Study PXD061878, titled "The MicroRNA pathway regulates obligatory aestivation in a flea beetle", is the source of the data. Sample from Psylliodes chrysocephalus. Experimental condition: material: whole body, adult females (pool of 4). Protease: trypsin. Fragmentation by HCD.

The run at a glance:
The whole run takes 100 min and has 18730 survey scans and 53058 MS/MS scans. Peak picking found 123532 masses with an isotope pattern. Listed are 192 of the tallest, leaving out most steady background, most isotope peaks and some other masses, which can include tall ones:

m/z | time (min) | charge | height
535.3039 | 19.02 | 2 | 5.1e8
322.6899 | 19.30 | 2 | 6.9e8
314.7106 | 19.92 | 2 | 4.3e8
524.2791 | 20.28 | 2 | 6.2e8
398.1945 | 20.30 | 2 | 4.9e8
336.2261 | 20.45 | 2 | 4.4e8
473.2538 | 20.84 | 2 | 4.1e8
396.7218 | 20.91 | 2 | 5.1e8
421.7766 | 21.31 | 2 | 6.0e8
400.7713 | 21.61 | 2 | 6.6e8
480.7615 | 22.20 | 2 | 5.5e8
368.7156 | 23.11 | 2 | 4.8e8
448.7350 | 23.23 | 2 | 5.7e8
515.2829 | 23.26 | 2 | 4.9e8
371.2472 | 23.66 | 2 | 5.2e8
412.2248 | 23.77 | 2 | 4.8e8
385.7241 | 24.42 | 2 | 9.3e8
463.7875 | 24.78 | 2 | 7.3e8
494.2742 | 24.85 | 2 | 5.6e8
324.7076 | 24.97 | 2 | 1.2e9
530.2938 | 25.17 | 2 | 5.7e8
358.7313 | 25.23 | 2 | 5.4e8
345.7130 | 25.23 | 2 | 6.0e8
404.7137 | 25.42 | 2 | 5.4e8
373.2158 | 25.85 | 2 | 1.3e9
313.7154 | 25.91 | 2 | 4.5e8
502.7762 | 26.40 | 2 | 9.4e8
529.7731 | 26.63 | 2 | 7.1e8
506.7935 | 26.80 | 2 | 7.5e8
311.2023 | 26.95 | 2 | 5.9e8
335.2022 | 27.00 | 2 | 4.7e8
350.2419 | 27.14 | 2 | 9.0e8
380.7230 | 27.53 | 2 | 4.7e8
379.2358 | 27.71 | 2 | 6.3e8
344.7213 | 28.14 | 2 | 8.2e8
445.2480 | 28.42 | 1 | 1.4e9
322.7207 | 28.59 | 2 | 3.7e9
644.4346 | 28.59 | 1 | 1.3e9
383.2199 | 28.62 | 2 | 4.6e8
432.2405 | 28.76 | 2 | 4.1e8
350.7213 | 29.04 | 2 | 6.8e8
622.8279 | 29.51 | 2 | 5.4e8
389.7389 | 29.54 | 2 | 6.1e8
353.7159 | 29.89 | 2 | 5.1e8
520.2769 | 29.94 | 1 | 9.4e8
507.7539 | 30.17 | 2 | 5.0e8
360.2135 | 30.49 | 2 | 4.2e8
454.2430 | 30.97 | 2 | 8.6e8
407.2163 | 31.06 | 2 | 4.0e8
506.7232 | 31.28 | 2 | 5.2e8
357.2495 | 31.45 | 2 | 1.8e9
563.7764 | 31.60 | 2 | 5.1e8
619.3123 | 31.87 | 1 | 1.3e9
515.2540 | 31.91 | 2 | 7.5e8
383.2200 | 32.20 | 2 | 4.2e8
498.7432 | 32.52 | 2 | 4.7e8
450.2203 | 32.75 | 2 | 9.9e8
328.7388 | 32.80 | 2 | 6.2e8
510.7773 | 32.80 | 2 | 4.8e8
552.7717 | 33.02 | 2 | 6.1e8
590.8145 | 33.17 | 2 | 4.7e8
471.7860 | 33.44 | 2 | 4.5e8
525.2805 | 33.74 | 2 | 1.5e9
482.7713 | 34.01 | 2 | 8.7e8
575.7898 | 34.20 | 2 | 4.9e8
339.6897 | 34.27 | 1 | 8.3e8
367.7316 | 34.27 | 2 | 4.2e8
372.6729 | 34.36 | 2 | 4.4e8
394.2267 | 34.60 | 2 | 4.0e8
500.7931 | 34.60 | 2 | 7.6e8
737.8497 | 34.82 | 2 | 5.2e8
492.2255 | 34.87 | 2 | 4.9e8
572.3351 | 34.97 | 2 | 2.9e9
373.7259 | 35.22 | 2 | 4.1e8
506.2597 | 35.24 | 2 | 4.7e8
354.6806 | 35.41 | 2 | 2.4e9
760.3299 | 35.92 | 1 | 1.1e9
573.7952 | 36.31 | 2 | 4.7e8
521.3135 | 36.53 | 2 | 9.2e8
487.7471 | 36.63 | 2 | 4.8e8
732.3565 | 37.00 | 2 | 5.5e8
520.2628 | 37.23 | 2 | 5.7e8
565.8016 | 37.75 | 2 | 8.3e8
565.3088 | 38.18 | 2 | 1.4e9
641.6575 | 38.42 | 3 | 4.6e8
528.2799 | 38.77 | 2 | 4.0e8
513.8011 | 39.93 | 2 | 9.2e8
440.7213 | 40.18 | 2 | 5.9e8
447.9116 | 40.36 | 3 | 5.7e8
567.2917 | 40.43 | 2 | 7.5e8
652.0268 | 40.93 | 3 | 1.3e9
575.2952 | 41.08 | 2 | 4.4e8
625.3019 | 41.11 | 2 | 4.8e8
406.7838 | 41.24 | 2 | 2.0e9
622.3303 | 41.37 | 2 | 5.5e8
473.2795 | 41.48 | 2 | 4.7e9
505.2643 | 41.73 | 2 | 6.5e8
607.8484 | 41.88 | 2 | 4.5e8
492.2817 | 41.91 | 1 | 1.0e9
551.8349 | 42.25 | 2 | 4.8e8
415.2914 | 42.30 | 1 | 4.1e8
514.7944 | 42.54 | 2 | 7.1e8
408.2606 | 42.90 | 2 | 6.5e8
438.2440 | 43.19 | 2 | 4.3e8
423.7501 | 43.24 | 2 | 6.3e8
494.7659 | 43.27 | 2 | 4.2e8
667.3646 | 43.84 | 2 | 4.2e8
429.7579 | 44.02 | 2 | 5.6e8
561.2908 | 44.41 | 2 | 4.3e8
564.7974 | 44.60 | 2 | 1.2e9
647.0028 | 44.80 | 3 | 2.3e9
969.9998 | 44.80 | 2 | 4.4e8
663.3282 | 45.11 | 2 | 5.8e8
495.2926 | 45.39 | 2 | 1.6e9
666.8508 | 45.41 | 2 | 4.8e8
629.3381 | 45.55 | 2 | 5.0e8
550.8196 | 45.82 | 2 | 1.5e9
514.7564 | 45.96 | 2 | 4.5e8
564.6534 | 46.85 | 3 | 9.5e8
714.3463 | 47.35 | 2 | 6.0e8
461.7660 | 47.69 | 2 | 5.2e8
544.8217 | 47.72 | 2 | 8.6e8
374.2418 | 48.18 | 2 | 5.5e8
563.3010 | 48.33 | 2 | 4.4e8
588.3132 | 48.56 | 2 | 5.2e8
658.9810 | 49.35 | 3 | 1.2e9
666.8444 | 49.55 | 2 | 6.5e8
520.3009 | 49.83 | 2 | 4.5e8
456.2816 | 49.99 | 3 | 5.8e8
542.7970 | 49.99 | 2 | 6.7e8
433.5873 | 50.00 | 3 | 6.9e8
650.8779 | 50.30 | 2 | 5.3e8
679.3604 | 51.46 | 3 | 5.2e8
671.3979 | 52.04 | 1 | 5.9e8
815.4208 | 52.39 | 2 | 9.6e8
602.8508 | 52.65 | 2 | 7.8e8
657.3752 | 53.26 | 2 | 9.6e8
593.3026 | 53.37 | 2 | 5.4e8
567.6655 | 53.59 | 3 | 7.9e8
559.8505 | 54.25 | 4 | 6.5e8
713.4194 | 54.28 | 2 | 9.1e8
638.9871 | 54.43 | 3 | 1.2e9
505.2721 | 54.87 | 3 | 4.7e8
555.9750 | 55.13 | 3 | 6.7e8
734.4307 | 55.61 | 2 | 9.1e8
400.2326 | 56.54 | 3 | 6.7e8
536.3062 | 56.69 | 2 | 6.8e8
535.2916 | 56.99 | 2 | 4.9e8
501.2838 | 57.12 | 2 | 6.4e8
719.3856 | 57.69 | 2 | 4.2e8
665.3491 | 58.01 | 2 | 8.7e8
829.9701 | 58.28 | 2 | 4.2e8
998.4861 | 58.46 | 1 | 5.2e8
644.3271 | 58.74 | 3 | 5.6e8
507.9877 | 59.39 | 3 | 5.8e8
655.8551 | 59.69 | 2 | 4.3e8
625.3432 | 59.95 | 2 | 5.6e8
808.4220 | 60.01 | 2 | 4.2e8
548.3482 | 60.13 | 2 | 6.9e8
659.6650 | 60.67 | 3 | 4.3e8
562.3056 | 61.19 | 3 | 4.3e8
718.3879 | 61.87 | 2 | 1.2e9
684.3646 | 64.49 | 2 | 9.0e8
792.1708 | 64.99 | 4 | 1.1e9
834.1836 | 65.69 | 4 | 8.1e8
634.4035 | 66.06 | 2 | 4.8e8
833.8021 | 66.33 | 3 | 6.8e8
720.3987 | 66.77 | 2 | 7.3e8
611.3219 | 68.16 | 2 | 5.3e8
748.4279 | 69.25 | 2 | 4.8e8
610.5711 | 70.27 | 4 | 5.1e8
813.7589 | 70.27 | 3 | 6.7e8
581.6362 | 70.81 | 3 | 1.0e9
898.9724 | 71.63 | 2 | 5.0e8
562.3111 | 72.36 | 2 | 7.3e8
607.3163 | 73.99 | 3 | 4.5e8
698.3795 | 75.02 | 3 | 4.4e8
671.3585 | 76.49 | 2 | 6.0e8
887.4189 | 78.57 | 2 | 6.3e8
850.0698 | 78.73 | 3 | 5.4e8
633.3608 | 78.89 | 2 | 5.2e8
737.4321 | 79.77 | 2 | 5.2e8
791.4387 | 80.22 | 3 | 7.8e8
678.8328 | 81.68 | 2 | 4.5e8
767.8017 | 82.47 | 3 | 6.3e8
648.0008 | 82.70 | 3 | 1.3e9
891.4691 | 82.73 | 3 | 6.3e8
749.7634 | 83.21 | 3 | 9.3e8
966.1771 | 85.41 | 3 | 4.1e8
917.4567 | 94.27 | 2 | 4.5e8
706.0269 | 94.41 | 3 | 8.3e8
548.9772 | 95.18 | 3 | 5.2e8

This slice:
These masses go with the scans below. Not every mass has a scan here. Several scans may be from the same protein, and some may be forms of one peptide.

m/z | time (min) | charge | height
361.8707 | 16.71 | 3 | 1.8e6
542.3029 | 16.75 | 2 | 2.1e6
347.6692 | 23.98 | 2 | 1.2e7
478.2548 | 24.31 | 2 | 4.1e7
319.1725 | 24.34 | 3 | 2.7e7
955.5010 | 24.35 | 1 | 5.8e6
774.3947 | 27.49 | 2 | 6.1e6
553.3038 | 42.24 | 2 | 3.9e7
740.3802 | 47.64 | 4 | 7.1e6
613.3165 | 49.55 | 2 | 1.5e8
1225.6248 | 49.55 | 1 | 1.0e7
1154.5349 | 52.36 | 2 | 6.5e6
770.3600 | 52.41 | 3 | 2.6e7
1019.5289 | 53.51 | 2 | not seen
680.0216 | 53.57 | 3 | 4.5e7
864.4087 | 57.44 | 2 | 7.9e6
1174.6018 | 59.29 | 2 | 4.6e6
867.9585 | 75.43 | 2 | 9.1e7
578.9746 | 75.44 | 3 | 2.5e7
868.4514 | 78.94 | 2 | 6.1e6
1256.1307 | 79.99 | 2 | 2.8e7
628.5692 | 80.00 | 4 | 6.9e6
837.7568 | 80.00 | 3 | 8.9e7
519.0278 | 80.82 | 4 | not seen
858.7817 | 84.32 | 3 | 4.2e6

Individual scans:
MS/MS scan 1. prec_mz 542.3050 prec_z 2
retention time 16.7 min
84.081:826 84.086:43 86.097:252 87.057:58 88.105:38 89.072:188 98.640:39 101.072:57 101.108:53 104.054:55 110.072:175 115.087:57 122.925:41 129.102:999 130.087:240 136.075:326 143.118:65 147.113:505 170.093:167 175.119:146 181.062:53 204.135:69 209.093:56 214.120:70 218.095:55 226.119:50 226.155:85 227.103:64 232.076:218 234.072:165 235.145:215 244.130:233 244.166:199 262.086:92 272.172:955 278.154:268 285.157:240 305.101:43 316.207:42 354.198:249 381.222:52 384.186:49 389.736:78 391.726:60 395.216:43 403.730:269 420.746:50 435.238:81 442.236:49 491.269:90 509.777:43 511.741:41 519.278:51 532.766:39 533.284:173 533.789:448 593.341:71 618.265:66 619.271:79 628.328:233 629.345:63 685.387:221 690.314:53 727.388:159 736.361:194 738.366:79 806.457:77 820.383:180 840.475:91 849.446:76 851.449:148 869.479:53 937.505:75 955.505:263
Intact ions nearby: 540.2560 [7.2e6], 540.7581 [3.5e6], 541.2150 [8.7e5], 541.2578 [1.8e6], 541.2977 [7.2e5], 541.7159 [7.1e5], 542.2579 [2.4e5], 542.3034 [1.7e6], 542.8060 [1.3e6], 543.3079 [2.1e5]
Match: KDLVHNVMK [high, 99%]
Matched peaks: immonium K-NH3 (84.081); immonium L/I (86.097); immonium N (87.057); a1 (101.108); immonium M (104.054); immonium H (110.072); y1-H2O (129.102); y1-NH3 (130.087); y1 (147.113); b2-H2O (226.119); b2-NH3 (227.103); b2 (244.130); y2 (278.154); b6++ (354.198); b7-NH3++ (395.216); b7++ (403.730); y7++ (420.746); y4 (491.269); p-NH3++ (533.789); b5 (593.341); y5 (628.328); y6 (727.388); b7 (806.457); y7 (840.475); b8 (937.505); y8 (955.505)

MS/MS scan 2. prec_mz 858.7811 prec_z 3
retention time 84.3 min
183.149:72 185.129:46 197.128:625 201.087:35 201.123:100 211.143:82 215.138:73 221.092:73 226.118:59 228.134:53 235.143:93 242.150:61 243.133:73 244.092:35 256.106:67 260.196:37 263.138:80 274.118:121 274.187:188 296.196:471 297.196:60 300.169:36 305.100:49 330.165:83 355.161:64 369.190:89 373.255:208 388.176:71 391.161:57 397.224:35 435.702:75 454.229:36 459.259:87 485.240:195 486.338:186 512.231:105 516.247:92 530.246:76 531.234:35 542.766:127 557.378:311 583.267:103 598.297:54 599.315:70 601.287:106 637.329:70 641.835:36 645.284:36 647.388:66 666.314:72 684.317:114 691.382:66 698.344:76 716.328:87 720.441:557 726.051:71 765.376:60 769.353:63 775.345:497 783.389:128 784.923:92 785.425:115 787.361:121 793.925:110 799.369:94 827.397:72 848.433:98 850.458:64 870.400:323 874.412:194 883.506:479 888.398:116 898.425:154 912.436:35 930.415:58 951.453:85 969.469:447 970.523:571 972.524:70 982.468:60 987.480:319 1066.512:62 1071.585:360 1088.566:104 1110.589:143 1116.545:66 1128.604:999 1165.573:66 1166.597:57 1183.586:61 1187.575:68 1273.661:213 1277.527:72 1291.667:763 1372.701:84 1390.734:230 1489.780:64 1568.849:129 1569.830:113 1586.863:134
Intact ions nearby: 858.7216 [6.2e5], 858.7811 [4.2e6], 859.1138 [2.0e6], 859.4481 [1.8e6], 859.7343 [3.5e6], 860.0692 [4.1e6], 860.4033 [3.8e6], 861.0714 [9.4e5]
Match: WSLEEAATVPVVYGTSYYALVVR via the M+1 peak [high, 99%]
Matched peaks: internal-AL (185.129); internal-VP (197.128); internal-EA (201.087); internal-SL (201.123); internal-LE-CO (215.138); internal-YG (221.092); internal-VY-CO (235.143); internal-LE (243.133); b2-H2O (256.106); internal-VY (263.138); b2 (274.118); y2 (274.187); internal-VPV (296.196); internal-SLE (330.165); b3-H2O (369.190); y3 (373.255); internal-PVVY (459.259); y4 (486.338); b4 (516.247); y5 (557.378); y11-H2O++ (637.329); b5 (645.284); b6 (716.328); y6 (720.441); b7-H2O (769.353); y14-H2O++ (784.923); y14-NH3++ (785.425); b7 (787.361); y14++ (793.925); b8-H2O (870.400); y7 (883.506); b8 (888.398); b9-H2O (969.469); y8 (970.523); b9 (987.480); b10-H2O (1066.512); y9 (1071.585); y10-H2O (1110.589); y10 (1128.604); b11-H2O (1165.573); b11 (1183.586); y11-H2O (1273.661); y11 (1291.667); y12-H2O (1372.701); y12 (1390.734); y13 (1489.780); y14-H2O (1568.849); y14-NH3 (1569.830); y14 (1586.863)

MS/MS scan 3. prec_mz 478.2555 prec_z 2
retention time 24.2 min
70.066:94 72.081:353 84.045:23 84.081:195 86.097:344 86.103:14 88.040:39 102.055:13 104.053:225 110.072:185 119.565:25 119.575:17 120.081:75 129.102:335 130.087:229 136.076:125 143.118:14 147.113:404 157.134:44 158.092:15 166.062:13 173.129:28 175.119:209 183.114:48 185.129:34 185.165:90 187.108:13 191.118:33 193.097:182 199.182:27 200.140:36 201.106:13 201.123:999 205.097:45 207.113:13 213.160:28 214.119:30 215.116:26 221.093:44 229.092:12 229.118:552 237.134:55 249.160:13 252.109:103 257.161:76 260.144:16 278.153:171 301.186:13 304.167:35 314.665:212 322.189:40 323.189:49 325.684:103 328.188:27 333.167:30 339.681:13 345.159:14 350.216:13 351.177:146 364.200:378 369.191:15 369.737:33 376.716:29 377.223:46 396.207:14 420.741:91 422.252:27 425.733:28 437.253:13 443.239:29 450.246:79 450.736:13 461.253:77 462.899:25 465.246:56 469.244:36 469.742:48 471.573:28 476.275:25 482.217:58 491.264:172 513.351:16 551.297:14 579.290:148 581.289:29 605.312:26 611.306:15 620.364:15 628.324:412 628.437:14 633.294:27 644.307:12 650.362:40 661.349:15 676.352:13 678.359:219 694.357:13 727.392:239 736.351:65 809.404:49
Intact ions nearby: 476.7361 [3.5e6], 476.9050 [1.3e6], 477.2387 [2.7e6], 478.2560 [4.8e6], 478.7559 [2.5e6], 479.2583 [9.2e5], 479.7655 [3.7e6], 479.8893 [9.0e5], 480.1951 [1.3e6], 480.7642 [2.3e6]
Against scan 1, this peptide measures about 128.10 Da lighter. Recurring here: scan 1's y1, y2, y4, y5, y6 and y7++. Shifted by that mass, divided by the ion's charge: scan 1's b5 to 465.246 (b4 here), b7 to 678.359 (b6 here), b7++ to 339.681 (b6++ here), b8 to 809.404 (b7 here).
Match: DLVHNVMK [high, 99%]
Matched peaks: immonium V (72.081); immonium K-NH3 (84.081); immonium L/I (86.097); a1 (88.040); immonium M (104.053); immonium H (110.072); y1-H2O (129.102); y1-NH3 (130.087); y1 (147.113); internal-LV-CO (185.165); a2 (201.123); internal-LV (213.160); internal-NV (214.119); b2 (229.118); internal-VH (237.134); internal-HN (252.109); y2-H2O (260.144); y2 (278.153); y5++ (314.665); b3 (328.188); b6++ (339.681); internal-NVM (345.159); internal-VHN (351.177); y6++ (364.200); y3 (377.223); y7++ (420.741); a4 (437.253); internal-VHNV (450.246); b4 (465.246); p-NH3++ (469.742); internal-HNVM (482.217); y4 (491.264); a5 (551.297); b5 (579.290); y5 (628.324); a6 (650.362); b6 (678.359); y6 (727.392); b7 (809.404)

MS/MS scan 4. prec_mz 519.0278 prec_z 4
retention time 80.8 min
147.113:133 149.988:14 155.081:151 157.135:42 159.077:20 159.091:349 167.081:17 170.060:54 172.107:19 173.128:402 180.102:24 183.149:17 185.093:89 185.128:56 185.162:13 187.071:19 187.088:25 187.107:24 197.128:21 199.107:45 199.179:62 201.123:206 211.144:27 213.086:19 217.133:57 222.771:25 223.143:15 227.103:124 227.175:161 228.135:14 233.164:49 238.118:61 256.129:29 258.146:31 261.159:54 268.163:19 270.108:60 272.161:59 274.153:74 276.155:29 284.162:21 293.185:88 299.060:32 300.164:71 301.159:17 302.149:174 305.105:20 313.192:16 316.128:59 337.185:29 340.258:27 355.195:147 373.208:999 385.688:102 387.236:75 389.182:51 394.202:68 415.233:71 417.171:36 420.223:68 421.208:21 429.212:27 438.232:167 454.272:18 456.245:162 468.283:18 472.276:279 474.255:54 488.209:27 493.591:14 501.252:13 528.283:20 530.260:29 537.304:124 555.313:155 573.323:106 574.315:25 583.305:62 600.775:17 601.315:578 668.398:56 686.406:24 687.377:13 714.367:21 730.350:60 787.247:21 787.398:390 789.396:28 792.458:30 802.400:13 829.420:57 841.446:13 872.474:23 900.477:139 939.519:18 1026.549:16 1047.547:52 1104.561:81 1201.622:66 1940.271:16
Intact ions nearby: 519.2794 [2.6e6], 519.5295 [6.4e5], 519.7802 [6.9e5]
Match: SLATTVLADPGFLWEVPEK [high, 99%]
Matched peaks: y1 (147.113); internal-PG (155.081); internal-LA-CO (157.135); internal-AD-CO (159.077); immonium W (159.091); a2 (173.128); internal-DP-CO (185.093); internal-LA (185.128); internal-AD (187.071); y3++ (187.107); internal-VP (197.128); internal-PE-CO (199.107); b2 (201.123); internal-DP (213.086); internal-PE (227.103); internal-FL-CO (233.164); y2-H2O (258.146); internal-FL (261.159); internal-DPG (270.108); b3 (272.161); y2 (276.155); y5++ (301.159); internal-PGF (302.149); internal-WE (316.128); b4-H2O (355.195); b4 (373.208); y6-NH3++ (385.688); y6++ (394.202); internal-PGFL (415.233); internal-LWE (429.212); y4-H2O (454.272); b5-H2O (456.245); y4 (472.276); b5 (474.255); internal-LWEV (528.283); b6-H2O (555.313); b6 (573.323); y5-H2O (583.305); y5 (601.315); b7-H2O (668.398); b7 (686.406); internal-PGFLWE (730.350); y6 (787.398); b9 (872.474); y7 (900.477); b11 (1026.549); y8 (1047.547); y9 (1104.561); y10 (1201.622)

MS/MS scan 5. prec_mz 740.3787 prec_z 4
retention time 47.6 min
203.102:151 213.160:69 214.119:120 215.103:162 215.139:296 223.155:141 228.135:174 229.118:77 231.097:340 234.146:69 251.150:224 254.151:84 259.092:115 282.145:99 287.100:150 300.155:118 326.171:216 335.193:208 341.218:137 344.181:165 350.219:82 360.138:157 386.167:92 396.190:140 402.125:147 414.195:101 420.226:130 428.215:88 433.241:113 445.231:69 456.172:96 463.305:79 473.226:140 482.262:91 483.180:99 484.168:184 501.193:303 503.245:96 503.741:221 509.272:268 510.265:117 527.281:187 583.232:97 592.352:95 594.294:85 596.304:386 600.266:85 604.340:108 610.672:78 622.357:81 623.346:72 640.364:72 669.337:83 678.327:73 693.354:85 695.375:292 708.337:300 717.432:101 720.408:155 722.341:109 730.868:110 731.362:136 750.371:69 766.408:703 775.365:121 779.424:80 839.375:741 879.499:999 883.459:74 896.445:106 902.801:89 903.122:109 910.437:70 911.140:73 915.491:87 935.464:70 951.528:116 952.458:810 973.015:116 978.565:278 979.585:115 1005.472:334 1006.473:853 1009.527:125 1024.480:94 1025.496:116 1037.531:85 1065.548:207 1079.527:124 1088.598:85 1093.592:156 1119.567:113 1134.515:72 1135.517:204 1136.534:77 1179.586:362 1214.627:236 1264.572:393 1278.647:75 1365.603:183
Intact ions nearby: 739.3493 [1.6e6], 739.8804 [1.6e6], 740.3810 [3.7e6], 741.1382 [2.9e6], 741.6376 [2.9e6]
Match: HLVLEQYEDSGKLQVEHAYINTITR via the M+2 peak [medium, 80%]
Matched peaks: a2 (223.155); b2 (251.150); b3 (350.219); b7-H2O++ (433.241); b4 (463.305); y12+++ (482.262); b5 (592.352); y5 (604.340); y16+++ (610.672); b17+++ (669.337); y6 (717.432); b6 (720.408); y13++ (779.424); b7 (883.459); y23+++ (902.801); y16++ (915.491); y8 (951.528); y17++ (973.015); y18++ (1037.531); y9 (1088.598)

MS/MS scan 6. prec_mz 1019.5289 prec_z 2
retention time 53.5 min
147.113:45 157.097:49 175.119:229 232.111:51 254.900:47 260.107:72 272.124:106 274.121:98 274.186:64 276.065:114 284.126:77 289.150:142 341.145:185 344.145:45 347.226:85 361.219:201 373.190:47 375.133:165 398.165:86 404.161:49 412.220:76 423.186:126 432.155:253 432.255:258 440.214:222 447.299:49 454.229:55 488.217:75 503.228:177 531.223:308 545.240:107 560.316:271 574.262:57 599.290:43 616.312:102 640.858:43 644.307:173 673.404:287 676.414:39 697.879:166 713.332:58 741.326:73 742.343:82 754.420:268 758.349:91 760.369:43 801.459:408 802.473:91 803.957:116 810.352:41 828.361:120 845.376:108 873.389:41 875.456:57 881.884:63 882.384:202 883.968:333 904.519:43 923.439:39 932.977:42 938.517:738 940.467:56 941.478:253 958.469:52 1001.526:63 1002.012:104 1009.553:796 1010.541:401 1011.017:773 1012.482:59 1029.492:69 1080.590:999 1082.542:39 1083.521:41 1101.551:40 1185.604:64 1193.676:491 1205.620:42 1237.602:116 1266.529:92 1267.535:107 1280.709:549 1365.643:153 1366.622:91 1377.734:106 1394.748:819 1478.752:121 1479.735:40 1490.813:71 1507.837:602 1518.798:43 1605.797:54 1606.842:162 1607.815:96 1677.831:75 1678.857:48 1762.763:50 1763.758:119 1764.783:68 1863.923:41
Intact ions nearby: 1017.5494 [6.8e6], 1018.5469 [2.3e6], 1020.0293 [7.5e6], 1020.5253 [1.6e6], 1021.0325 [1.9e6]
Match: GVDC(+57.02)VLNSLAAHQLQASVR [high, 99%]
Matched peaks: b2 (157.097); y1 (175.119); internal-C(+57.02)V-CO (232.111); internal-C(+57.02)V (260.107); b3 (272.124); y2 (274.186); internal-DC(+57.02) (276.065); y3 (361.219); internal-C(+57.02)VL (373.190); internal-VDC(+57.02) (375.133); a4 (404.161); b4 (432.155); y4 (432.255); internal-DC(+57.02)VL (488.217); a5 (503.228); b5 (531.223); y5 (560.316); a6 (616.312); y12++ (640.858); b6 (644.307); y6 (673.404); y13++ (697.879); b7-NH3 (741.326); y14++ (754.420); b7 (758.349); y7 (801.459); y15++ (803.957); b8-NH3 (828.361); b8 (845.376); y16-NH3++ (875.456); y16++ (883.968); y17-NH3++ (932.977); y8 (938.517); y17++ (941.478); b9 (958.469); y9 (1009.553); p-NH3++ (1011.017); b10-NH3 (1012.482); b10 (1029.492); y10 (1080.590); b11-H2O (1082.542); b11-NH3 (1083.521); y11 (1193.676); b12 (1237.602); y12 (1280.709); b13 (1365.643); y13-NH3 (1377.734); y13 (1394.748); b14 (1478.752); y14-NH3 (1490.813); y14 (1507.837); b16 (1677.831); b18 (1863.923)

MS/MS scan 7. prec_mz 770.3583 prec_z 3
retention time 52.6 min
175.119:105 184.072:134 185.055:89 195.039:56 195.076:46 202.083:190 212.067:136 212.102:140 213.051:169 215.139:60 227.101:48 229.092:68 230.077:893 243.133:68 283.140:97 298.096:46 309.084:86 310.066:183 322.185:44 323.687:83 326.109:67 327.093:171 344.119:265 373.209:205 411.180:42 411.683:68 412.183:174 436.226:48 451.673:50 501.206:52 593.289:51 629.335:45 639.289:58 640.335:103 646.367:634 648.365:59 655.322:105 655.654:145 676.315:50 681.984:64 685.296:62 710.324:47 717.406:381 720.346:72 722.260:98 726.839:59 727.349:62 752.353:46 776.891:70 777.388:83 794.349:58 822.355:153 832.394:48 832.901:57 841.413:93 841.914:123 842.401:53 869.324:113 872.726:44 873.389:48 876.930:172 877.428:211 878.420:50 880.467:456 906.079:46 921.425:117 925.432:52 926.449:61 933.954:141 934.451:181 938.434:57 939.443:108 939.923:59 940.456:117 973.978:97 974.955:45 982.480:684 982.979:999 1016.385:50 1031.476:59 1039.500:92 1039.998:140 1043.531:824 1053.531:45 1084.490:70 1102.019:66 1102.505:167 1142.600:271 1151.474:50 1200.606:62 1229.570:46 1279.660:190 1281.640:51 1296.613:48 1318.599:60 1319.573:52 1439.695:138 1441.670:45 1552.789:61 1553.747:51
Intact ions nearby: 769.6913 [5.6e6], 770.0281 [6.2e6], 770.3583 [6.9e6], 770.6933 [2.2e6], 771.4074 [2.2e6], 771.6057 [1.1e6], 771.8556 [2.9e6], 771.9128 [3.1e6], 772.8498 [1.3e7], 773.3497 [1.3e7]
Match: NDNPNAELC(+57.02)HVYYAPLNFR via the M+2 peak [fairly high, 95%]
Matched peaks: y1 (175.119); a2 (202.083); b2-H2O (212.067); internal-NP (212.102); b2-NH3 (213.051); internal-EL-CO (215.139); b2 (230.077); internal-EL (243.133); internal-PNA (283.140); internal-C(+57.02)H (298.096); y2 (322.185); y5++ (323.687); b3-H2O (326.109); b3-NH3 (327.093); b3 (344.119); internal-LC(+57.02)H (411.180); internal-PNAE (412.183); y3 (436.226); y5-NH3 (629.335); y10++ (640.335); y5 (646.367); y16+++ (655.322); y16+++ isotope (655.654); internal-PNAELC(+57.02) (685.296); y6 (717.406); y11++ (720.346); y12++ (776.891); y12++ isotope (777.388); b14-H2O++ (822.355); y13-NH3++ (832.901); y13++ (841.413); y13++ isotope (841.914); y14++ (876.930); y14++ isotope (877.428); y7 (880.467); y15-NH3++ (925.432); y15++ (933.954); y15++ isotope (934.451); y16++ (982.480); y16++ isotope (982.979); y17++ (1039.500); y17++ isotope (1039.998); y8 (1043.531); y9 (1142.600); y10 (1279.660); y11 (1439.695)

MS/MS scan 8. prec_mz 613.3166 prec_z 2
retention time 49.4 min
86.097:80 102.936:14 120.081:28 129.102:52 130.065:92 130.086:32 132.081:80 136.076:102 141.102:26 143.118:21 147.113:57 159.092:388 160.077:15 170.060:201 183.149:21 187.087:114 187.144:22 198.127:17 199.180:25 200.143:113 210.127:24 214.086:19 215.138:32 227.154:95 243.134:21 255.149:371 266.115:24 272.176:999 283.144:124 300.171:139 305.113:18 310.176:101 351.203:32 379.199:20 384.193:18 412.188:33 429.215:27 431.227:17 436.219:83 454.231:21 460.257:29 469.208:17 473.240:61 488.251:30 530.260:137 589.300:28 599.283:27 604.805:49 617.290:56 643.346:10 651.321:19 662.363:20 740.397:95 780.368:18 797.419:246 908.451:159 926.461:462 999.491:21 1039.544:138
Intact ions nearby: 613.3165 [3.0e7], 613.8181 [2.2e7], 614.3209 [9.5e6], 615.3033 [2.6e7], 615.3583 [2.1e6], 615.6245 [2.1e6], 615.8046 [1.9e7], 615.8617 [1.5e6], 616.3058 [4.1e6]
Match: WIEGPLGYYK [high, 99%]
Matched peaks: immonium L/I (86.097); y1-H2O (129.102); y1-NH3 (130.086); immonium Y (136.076); y1 (147.113); immonium W (159.092); internal-IE-CO (215.138); internal-IE (243.134); a2 (272.176); b2 (300.171); y2 (310.176); b3 (429.215); internal-PLGY (431.227); y3 (473.240); y4 (530.260); p-NH3++ (604.805); y5 (643.346); y6 (740.397); y7 (797.419); y8-H2O (908.451); y8 (926.461); y9 (1039.544)

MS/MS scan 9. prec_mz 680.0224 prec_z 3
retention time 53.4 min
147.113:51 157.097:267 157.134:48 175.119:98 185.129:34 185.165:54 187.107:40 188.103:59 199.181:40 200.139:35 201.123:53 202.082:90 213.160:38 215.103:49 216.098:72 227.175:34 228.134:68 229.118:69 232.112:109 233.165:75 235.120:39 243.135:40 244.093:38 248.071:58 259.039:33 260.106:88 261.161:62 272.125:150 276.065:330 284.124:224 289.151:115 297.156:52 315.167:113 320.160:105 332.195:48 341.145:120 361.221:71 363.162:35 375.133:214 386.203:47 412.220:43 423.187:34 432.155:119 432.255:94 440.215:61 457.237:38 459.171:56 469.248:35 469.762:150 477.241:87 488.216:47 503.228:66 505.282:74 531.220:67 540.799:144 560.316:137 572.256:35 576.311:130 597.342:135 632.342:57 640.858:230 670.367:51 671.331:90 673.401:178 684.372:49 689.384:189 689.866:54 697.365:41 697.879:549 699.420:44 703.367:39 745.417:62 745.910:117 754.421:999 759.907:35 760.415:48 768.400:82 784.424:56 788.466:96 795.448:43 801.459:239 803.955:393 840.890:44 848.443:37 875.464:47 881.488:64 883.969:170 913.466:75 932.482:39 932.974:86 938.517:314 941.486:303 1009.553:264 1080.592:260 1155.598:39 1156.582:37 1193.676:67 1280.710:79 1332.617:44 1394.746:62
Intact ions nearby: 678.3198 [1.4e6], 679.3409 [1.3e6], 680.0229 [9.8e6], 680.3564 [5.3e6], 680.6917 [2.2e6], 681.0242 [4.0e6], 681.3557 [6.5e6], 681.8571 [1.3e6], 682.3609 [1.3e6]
The same neutral mass as scan 6, in a different charge state and at about the same time. Recurring here: that scan's y12, y12++, y13, y13++, y14++, y15++, y16++ and y17++.
Match: GVDC(+57.02)VLNSLAAHQLQASVR [high, 99%]
Matched peaks: b2 (157.097); internal-LA-CO (157.134); y1 (175.119); internal-LA (185.129); internal-VL-CO (185.165); internal-SV (187.107); internal-LN-CO (200.139); internal-SL (201.123); internal-NS (202.082); internal-VL (213.160); internal-VD (215.103); internal-LN (228.134); internal-C(+57.02)V-CO (232.112); internal-DC(+57.02)-CO (248.071); internal-C(+57.02)V (260.106); b3 (272.125); internal-DC(+57.02) (276.065); internal-LNS-H2O (297.156); internal-LNS (315.167); y3 (361.221); internal-VDC(+57.02) (375.133); internal-NSLA (386.203); b4 (432.155); y4 (432.255); y8++ (469.762); internal-DC(+57.02)VL (488.216); a5 (503.228); y9++ (505.282); b5 (531.220); y10++ (540.799); y5 (560.316); y11++ (597.342); y12-NH3++ (632.342); y12++ (640.858); y6 (673.401); y13++ (697.879); y14-H2O++ (745.417); y14-NH3++ (745.910); y14++ (754.421); y7-NH3 (784.424); y15-NH3++ (795.448); y7 (801.459); y15++ (803.955); y16-NH3++ (875.464); y16++ (883.969); y17-NH3++ (932.974); y8 (938.517); y17++ (941.486); y9 (1009.553); y10 (1080.592); y11 (1193.676); y12 (1280.710); y13 (1394.746)

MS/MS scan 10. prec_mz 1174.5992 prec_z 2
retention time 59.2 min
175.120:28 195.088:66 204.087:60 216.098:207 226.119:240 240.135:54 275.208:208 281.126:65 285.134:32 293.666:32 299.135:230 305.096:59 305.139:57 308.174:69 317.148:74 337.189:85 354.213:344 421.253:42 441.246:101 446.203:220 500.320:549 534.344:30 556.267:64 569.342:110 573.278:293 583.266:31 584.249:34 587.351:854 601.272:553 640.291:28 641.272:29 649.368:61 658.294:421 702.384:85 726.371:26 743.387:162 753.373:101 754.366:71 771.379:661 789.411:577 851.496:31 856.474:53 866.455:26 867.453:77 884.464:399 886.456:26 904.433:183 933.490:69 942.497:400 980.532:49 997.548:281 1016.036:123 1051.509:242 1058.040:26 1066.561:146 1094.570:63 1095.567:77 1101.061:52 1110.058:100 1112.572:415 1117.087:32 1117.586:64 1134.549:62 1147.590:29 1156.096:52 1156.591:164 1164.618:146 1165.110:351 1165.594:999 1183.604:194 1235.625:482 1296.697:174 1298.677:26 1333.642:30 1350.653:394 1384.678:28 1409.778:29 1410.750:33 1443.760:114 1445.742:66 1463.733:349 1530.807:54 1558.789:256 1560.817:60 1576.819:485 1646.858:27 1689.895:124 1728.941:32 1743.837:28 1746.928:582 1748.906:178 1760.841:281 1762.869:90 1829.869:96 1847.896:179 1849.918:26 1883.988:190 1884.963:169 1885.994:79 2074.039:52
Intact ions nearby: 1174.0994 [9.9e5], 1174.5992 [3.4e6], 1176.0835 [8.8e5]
Match: NTTFHGILLDALFDSDSPQKK via the M+1 peak [high, 99%]
Matched peaks: internal-HG (195.088); b2 (216.098); internal-PQ (226.119); y2 (275.208); internal-FH (285.134); b3-H2O (299.135); internal-HGI (308.174); b3 (317.148); internal-PQK (354.213); internal-HGIL (421.253); internal-SPQK (441.246); b4-H2O (446.203); y4 (500.320); y5-H2O (569.342); a5 (573.278); b5-H2O (583.266); b5-NH3 (584.249); y5 (587.351); b5 (601.272); b6-H2O (640.291); b6-NH3 (641.272); b6 (658.294); y6 (702.384); a7 (743.387); b7-H2O (753.373); b7 (771.379); y7 (789.411); a8 (856.474); b8-H2O (866.455); b8-H2O isotope (867.453); b8 (884.464); y8 (904.433); y17-H2O++ (933.490); y17++ (942.497); b9-NH3 (980.532); b9 (997.548); y18++ (1016.036); y9 (1051.509); y19-NH3++ (1058.040); y19++ (1066.561); b10-H2O (1094.570); b10-H2O isotope (1095.567); b20++ (1101.061); b10 (1112.572); y20++ (1117.087); y20++ isotope (1117.586); p-H2O++ (1165.110); p-NH3++ (1165.594); b11 (1183.604); y11 (1235.625); b12 (1296.697); y12-NH3 (1333.642); y12 (1350.653); b13 (1443.760); y13-H2O (1445.742); y13 (1463.733); b14 (1558.789); y14 (1576.819); y15 (1689.895); b16-NH3 (1743.837); y16 (1746.928); b16 (1760.841); b17-H2O (1829.869); b17 (1847.896); y17 (1883.988)

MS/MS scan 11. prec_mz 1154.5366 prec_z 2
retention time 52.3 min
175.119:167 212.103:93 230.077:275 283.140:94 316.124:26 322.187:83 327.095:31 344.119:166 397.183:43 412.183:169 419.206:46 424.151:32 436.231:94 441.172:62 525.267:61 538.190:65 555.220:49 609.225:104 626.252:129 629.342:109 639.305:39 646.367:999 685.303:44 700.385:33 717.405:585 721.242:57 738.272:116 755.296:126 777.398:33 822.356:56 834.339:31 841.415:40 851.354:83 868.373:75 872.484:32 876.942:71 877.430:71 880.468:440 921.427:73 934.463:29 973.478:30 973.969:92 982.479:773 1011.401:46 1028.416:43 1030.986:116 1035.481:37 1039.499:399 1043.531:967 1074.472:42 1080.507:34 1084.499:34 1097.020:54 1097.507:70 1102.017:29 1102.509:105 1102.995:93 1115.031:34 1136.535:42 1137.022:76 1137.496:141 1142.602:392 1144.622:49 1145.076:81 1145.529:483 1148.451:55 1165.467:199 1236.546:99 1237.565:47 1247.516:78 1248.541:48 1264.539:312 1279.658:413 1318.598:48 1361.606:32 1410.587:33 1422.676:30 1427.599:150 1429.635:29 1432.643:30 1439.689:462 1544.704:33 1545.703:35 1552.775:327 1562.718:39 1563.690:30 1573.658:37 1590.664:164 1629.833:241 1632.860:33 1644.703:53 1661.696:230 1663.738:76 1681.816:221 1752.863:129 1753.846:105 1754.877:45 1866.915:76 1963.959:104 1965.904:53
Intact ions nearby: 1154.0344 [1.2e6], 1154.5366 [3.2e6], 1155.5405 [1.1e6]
Match: NDNPNAELC(+57.02)HVYYAPLNFR via the M+1 peak [high, 99%]
Matched peaks: y1 (175.119); internal-NP (212.103); b2 (230.077); internal-PNA (283.140); a3 (316.124); y2 (322.187); b3-NH3 (327.095); b3 (344.119); internal-NPNA (397.183); internal-PNAE (412.183); y3-NH3 (419.206); b4-NH3 (424.151); y3 (436.231); b4 (441.172); internal-PNAEL (525.267); b5-NH3 (538.190); b5 (555.220); b6-NH3 (609.225); b6 (626.252); y5-NH3 (629.342); y5 (646.367); y6 (717.405); b7-NH3 (738.272); b7 (755.296); b14-H2O++ (822.356); y13++ (841.415); b8-NH3 (851.354); b8 (868.373); y7 (880.468); y16-H2O++ (973.478); y16-NH3++ (973.969); y16++ (982.479); b9 (1028.416); y17-NH3++ (1030.986); y17++ (1039.499); y8 (1043.531); y18++ (1097.020); y9 (1142.602); p-NH3++ (1145.529); b10-NH3 (1148.451); b10 (1165.467); a11 (1236.546); b11-NH3 (1247.516); b11 (1264.539); y10 (1279.658); b12-NH3 (1410.587); b12 (1427.599); y11 (1439.689); y12 (1552.775); b13 (1590.664); b14 (1661.696); y13 (1681.816); y14 (1752.863); y16 (1963.959)

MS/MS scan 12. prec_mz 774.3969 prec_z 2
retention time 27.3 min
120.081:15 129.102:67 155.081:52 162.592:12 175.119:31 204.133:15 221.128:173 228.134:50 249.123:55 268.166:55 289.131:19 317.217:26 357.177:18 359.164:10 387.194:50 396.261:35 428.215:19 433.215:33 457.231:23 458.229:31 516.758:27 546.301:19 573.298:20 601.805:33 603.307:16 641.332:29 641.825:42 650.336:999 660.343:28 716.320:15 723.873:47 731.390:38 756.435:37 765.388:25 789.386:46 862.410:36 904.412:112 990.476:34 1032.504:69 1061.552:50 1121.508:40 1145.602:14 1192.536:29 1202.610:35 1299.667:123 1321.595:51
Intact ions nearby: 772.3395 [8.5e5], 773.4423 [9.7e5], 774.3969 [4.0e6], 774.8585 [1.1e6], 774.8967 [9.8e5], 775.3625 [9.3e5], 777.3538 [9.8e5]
Match: TFPGLKDENIGNSR [high, 99%]
Matched peaks: immonium F (120.081); internal-PG (155.081); y1 (175.119); a2 (221.128); b2 (249.123); internal-PGL (268.166); y3-NH3 (359.164); internal-PGLK (396.261); y4 (433.215); y9++ (516.758); y5 (546.301); y10++ (573.298); y11++ (601.805); y12-H2O++ (641.332); y12-NH3++ (641.825); y12++ (650.336); y6 (660.343); y13++ (723.873); p-H2O++ (765.388); y7 (789.386); y8 (904.412); y9 (1032.504); y10 (1145.602); y11 (1202.610); y12 (1299.667)
Further peaks fit a co-eluting peptide: VQEAMQMQVEAER/2 at m/z 774.86, with b2 (228.134); b3 (357.177); b4 (428.215); y5 (603.307); y7 (862.410); y9 (1121.508); y11 (1321.595)

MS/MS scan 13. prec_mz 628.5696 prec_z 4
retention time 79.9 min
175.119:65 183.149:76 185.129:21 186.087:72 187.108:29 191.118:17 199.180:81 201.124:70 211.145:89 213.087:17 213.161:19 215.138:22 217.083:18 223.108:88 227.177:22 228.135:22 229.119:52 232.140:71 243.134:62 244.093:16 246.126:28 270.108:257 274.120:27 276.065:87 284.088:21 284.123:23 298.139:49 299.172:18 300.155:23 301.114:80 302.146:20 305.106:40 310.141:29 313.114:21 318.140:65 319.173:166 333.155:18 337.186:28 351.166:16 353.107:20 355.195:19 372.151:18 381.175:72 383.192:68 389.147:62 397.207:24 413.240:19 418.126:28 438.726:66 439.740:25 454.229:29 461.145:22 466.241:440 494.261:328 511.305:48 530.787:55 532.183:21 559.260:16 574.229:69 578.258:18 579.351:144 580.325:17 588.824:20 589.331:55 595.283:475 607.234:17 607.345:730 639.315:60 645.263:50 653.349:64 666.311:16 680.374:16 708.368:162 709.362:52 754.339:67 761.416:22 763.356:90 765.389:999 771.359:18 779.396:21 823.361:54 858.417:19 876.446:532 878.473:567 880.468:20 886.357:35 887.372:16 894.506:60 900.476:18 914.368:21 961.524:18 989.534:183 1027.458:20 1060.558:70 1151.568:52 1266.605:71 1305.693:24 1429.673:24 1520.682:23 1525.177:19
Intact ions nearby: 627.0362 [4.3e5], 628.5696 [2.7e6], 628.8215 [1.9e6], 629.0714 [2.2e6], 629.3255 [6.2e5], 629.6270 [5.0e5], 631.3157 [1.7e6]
Match: LPPDALPGDLAGQDC(+57.02)ILGLEFSGR [high, 99%]
Matched peaks: y1 (175.119); a2 (183.149); internal-AL (185.129); internal-GQ (186.087); internal-IL-CO (199.180); internal-DL-CO (201.124); b2 (211.145); internal-PD (213.087); internal-LE-CO (215.138); internal-IL (227.177); internal-DL (229.119); y2 (232.140); internal-LE (243.134); internal-QD (244.093); internal-C(+57.02)I-CO (246.126); internal-PGD (270.108); internal-C(+57.02)I (274.120); internal-DC(+57.02) (276.065); internal-PDA (284.123); internal-DAL (300.155); internal-GQD (301.114); y3-NH3 (302.146); internal-PPD (310.141); y3 (319.173); internal-AGQD (372.151); internal-PPDA (381.175); y7++ (383.192); internal-DC(+57.02)I (389.147); internal-PDAL (397.207); internal-LGLE (413.240); y8++ (439.740); internal-PGDLA (454.229); internal-GQDC(+57.02) (461.145); y4 (466.241); b5 (494.261); y5-NH3 (578.258); a6 (579.351); b6-H2O (589.331); y5 (595.283); b6 (607.345); y6 (708.368); b8 (761.416); y7 (765.389); b9 (876.446); y8 (878.473); b10 (989.534); b11 (1060.558); y11 (1266.605)

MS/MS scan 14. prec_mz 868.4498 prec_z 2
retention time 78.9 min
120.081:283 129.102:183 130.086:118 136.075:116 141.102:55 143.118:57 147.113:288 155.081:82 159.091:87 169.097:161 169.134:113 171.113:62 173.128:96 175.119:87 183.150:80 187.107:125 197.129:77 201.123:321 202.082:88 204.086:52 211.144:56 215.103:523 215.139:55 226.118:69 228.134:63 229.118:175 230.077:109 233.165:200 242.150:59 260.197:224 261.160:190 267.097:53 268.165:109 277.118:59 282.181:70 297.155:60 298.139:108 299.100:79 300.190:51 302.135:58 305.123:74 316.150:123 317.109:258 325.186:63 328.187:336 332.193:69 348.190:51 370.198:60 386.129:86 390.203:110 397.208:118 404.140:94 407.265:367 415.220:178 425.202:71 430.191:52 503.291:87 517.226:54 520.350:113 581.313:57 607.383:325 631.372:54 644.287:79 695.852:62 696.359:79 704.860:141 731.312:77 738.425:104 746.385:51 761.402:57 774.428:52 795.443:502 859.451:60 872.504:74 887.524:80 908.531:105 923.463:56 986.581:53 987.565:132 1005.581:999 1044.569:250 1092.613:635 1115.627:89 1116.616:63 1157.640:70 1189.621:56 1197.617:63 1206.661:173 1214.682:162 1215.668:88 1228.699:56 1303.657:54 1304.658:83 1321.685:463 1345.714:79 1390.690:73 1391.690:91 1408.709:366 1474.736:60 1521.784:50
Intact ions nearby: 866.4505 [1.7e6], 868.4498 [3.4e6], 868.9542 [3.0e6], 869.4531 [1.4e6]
Match: VDLSN(+0.98)NSPLGMSIFLK [fairly high, 90%]; else VDLSNN(+0.98)SPLGMSIFLK [very low, 5%]
Same sequence; the site is what is uncertain.
Matched peaks, taking the likeliest candidate: immonium F (120.081); y1-H2O (129.102); y1-NH3 (130.086); internal-LG-CO (143.118); y1 (147.113); internal-LG (171.113); internal-LS-CO (173.128); internal-PL-CO (183.150); a2 (187.107); internal-LS (201.123); internal-NS (202.082); internal-PL (211.144); b2 (215.103); internal-DL (229.118); internal-N(+0.98)N (230.077); internal-IF-CO (233.165); y2 (260.197); internal-IF (261.160); internal-PLG (268.165); internal-DLS-H2O (298.139); internal-SN(+0.98)N-H2O (299.100); a3 (300.190); internal-DLS (316.150); internal-SN(+0.98)N (317.109); b3 (328.187); internal-SIF (348.190); b4-H2O (397.208); internal-SN(+0.98)NS (404.140); y3 (407.265); b4 (415.220); internal-LSN(+0.98)N (430.191); y9++ (503.291); y4 (520.350); y5 (607.383); b6 (644.287); y13-H2O++ (695.852); y13-H2O++ isotope (696.359); y13++ (704.860); b7 (731.312); y6 (738.425); y14++ (761.402); y7 (795.443); p-H2O++ (859.451); y8 (908.531); y9-H2O (987.565); y9 (1005.581); y10 (1092.613); y11-NH3 (1189.621); y11 (1206.661); y12-H2O (1303.657); y12-NH3 (1304.658); y12 (1321.685); y13-H2O (1390.690); y13-NH3 (1391.690); y13 (1408.709); y14 (1521.784)

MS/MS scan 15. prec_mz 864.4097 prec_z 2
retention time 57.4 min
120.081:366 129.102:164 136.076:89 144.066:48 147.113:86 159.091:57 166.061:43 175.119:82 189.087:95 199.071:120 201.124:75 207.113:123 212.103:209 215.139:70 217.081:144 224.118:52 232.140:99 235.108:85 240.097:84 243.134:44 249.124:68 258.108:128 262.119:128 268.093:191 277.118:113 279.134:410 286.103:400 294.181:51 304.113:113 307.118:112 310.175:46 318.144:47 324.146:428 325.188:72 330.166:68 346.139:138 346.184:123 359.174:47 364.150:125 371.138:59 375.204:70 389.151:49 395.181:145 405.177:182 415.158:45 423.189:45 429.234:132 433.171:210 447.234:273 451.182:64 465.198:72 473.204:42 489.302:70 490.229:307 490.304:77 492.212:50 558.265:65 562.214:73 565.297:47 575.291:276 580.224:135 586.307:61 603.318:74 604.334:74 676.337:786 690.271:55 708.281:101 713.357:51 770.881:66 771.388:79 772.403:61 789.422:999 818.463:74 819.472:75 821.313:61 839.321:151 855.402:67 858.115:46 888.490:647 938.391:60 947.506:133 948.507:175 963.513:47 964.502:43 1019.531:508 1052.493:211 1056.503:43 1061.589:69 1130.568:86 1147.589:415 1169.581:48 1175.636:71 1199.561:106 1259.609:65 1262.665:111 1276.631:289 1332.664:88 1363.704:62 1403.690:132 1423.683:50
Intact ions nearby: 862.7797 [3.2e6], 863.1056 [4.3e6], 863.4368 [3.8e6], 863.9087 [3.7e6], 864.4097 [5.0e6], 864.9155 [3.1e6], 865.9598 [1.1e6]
Match: DTSFEQMVLTQTNGR via the M+1 peak [high, 99%]
Matched peaks: immonium F (120.081); y1 (175.119); a2 (189.087); b2-H2O (199.071); internal-SF-CO (207.113); internal-LT (215.139); b2 (217.081); y2 (232.140); internal-SF (235.108); internal-EQ-H2O (240.097); internal-FE-CO (249.124); internal-EQ (258.108); internal-FE (277.118); b3-H2O (286.103); b3 (304.113); internal-SFE-H2O (346.139); y3 (346.184); internal-QMV (359.174); internal-SFE (364.150); internal-EQM-H2O (371.138); internal-EQM (389.151); internal-FEQ (405.177); a4 (423.189); b4-H2O (433.171); y4 (447.234); b4 (451.182); internal-TSFE (465.198); internal-SFEQ (492.212); y5-NH3 (558.265); b5-H2O (562.214); y10-H2O++ (565.297); y5 (575.291); b5 (580.224); y6 (676.337); b6-H2O (690.271); b6 (708.281); y7-NH3 (772.403); y7 (789.422); b7-H2O (821.313); b7 (839.321); p-NH3++ (855.402); y8 (888.490); b8 (938.391); y9 (1019.531); y10-NH3 (1130.568); y10 (1147.589); y11-NH3 (1259.609); y11 (1276.631); y12 (1423.683)

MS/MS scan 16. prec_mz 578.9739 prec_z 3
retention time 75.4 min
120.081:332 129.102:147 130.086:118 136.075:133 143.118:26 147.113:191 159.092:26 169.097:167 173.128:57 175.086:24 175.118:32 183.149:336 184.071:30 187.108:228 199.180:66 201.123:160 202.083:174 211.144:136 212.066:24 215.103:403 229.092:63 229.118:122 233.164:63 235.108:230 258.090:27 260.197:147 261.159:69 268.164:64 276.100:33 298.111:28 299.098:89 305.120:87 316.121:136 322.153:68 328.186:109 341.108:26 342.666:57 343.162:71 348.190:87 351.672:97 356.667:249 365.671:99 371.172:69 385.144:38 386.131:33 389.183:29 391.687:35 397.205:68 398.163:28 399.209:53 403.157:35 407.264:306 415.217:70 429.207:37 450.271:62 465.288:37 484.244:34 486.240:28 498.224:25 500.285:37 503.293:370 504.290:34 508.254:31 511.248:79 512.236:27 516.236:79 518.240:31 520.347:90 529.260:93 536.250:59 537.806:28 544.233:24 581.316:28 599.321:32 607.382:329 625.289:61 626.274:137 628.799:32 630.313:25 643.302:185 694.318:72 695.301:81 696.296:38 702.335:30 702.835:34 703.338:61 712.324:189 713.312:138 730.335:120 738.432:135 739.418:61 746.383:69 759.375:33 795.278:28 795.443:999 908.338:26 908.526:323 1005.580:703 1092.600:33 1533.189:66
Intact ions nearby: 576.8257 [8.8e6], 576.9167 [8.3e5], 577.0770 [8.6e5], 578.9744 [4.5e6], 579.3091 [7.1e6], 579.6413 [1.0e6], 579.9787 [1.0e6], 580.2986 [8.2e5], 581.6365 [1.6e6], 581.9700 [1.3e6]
Against scan 14, this peptide measures about 0.99 Da lighter. Recurring here: that scan's y3, y4, y5, y7, y8, y9, y9++ and y10. Shifted by that mass: that scan's b6 to 643.302, b7 to 730.335.
Match: VDLSNNSPLGMSIFLK [high, 99%]
Matched peaks: immonium F (120.081); y1-H2O (129.102); y1-NH3 (130.086); y1 (147.113); internal-LS-CO (173.128); internal-PL-CO (183.149); internal-SN-H2O (184.071); a2 (187.108); internal-LS (201.123); internal-SN (202.083); internal-PL (211.144); b2 (215.103); internal-NN (229.092); internal-DL (229.118); internal-IF-CO (233.164); internal-GMS-H2O (258.090); y2 (260.197); internal-IF (261.159); internal-PLG (268.164); internal-GMS (276.100); b3 (328.186); internal-SIF (348.190); internal-LGMS (389.183); b4-H2O (397.205); internal-PLGM (399.209); internal-SNNS (403.157); y3 (407.264); b4 (415.217); internal-LSNN (429.207); internal-PLGMS (486.240); y9++ (503.293); b5-H2O (511.248); b5-NH3 (512.236); y4 (520.347); b5 (529.260); y10-H2O++ (537.806); internal-PLGMSI (599.321); y5 (607.382); b6-H2O (625.289); b6-NH3 (626.274); b6 (643.302); b7-H2O (712.324); b7-NH3 (713.312); b7 (730.335); y7 (795.443); y8 (908.526); y9 (1005.580); y10 (1092.600)

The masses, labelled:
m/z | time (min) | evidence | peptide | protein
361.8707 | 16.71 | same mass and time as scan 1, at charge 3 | KDLVHNVMK | Fatty acid synthase (A0A9P0DBQ1)
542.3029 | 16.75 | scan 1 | KDLVHNVMK | Fatty acid synthase (A0A9P0DBQ1)
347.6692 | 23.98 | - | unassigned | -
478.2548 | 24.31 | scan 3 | DLVHNVMK | Fatty acid synthase (A0A9P0DBQ1)
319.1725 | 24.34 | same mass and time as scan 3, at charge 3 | DLVHNVMK | Fatty acid synthase (A0A9P0DBQ1)
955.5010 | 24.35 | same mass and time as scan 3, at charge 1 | DLVHNVMK | Fatty acid synthase (A0A9P0DBQ1)
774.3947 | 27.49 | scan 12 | TFPGLKDENIGNSR | Fatty acid synthase (A0A9P0DBQ1)
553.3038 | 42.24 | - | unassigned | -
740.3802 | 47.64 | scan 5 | HLVLEQYEDSGKLQVEHAYINTITR via the M+2 peak (uncertain) | Fatty acid synthase (A0A9P0DBQ1), if the peptide is right
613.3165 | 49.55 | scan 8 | WIEGPLGYYK | Fatty acid synthase (A0A9P0DBQ1)
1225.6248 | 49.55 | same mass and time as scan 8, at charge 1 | WIEGPLGYYK | Fatty acid synthase (A0A9P0DBQ1)
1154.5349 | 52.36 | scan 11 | NDNPNAELC(+57.02)HVYYAPLNFR via the M+1 peak | Fatty acid synthase (A0A9P0DBQ1)
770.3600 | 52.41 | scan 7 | NDNPNAELC(+57.02)HVYYAPLNFR via the M+2 peak | Fatty acid synthase (A0A9P0DBQ1)
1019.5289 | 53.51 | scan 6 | GVDC(+57.02)VLNSLAAHQLQASVR | Fatty acid synthase (A0A9P0DBQ1)
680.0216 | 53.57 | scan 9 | GVDC(+57.02)VLNSLAAHQLQASVR | Fatty acid synthase (A0A9P0DBQ1)
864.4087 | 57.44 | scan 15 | DTSFEQMVLTQTNGR via the M+1 peak | Fatty acid synthase (A0A9P0DBQ1)
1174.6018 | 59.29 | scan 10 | NTTFHGILLDALFDSDSPQKK via the M+1 peak | Fatty acid synthase (A0A9P0DBQ1)
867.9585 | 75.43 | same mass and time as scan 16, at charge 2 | VDLSNNSPLGMSIFLK | Fatty acid synthase (A0A9P0DBQ1)
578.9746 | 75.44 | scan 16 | VDLSNNSPLGMSIFLK | Fatty acid synthase (A0A9P0DBQ1)
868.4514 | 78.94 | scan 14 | VDLSN(+0.98)NSPLGMSIFLK (site uncertain) | Fatty acid synthase (A0A9P0DBQ1)
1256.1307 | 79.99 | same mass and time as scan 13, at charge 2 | LPPDALPGDLAGQDC(+57.02)ILGLEFSGR | Fatty acid synthase (A0A9P0DBQ1)
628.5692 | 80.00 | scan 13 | LPPDALPGDLAGQDC(+57.02)ILGLEFSGR | Fatty acid synthase (A0A9P0DBQ1)
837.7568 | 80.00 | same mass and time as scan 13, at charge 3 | LPPDALPGDLAGQDC(+57.02)ILGLEFSGR | Fatty acid synthase (A0A9P0DBQ1)
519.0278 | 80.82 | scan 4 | SLATTVLADPGFLWEVPEK | Fatty acid synthase (A0A9P0DBQ1)
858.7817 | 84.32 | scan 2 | WSLEEAATVPVVYGTSYYALVVR via the M+1 peak | Fatty acid synthase (A0A9P0DBQ1)

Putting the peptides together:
- Scans 1, 2, 3, 4, 6, 7, 8, 9, 10, 11, 12, 13, 14, 15 and 16: 12 peptides of Fatty acid synthase (PSYICH_LOCUS15116, A0A9P0DBQ1). These scans cover residues 1388-1396, 1437-1465, 1474-1497, 1512-1553, 1602-1649 and 1663-1699 of its 2380 residues. Scan 5 may belong here too.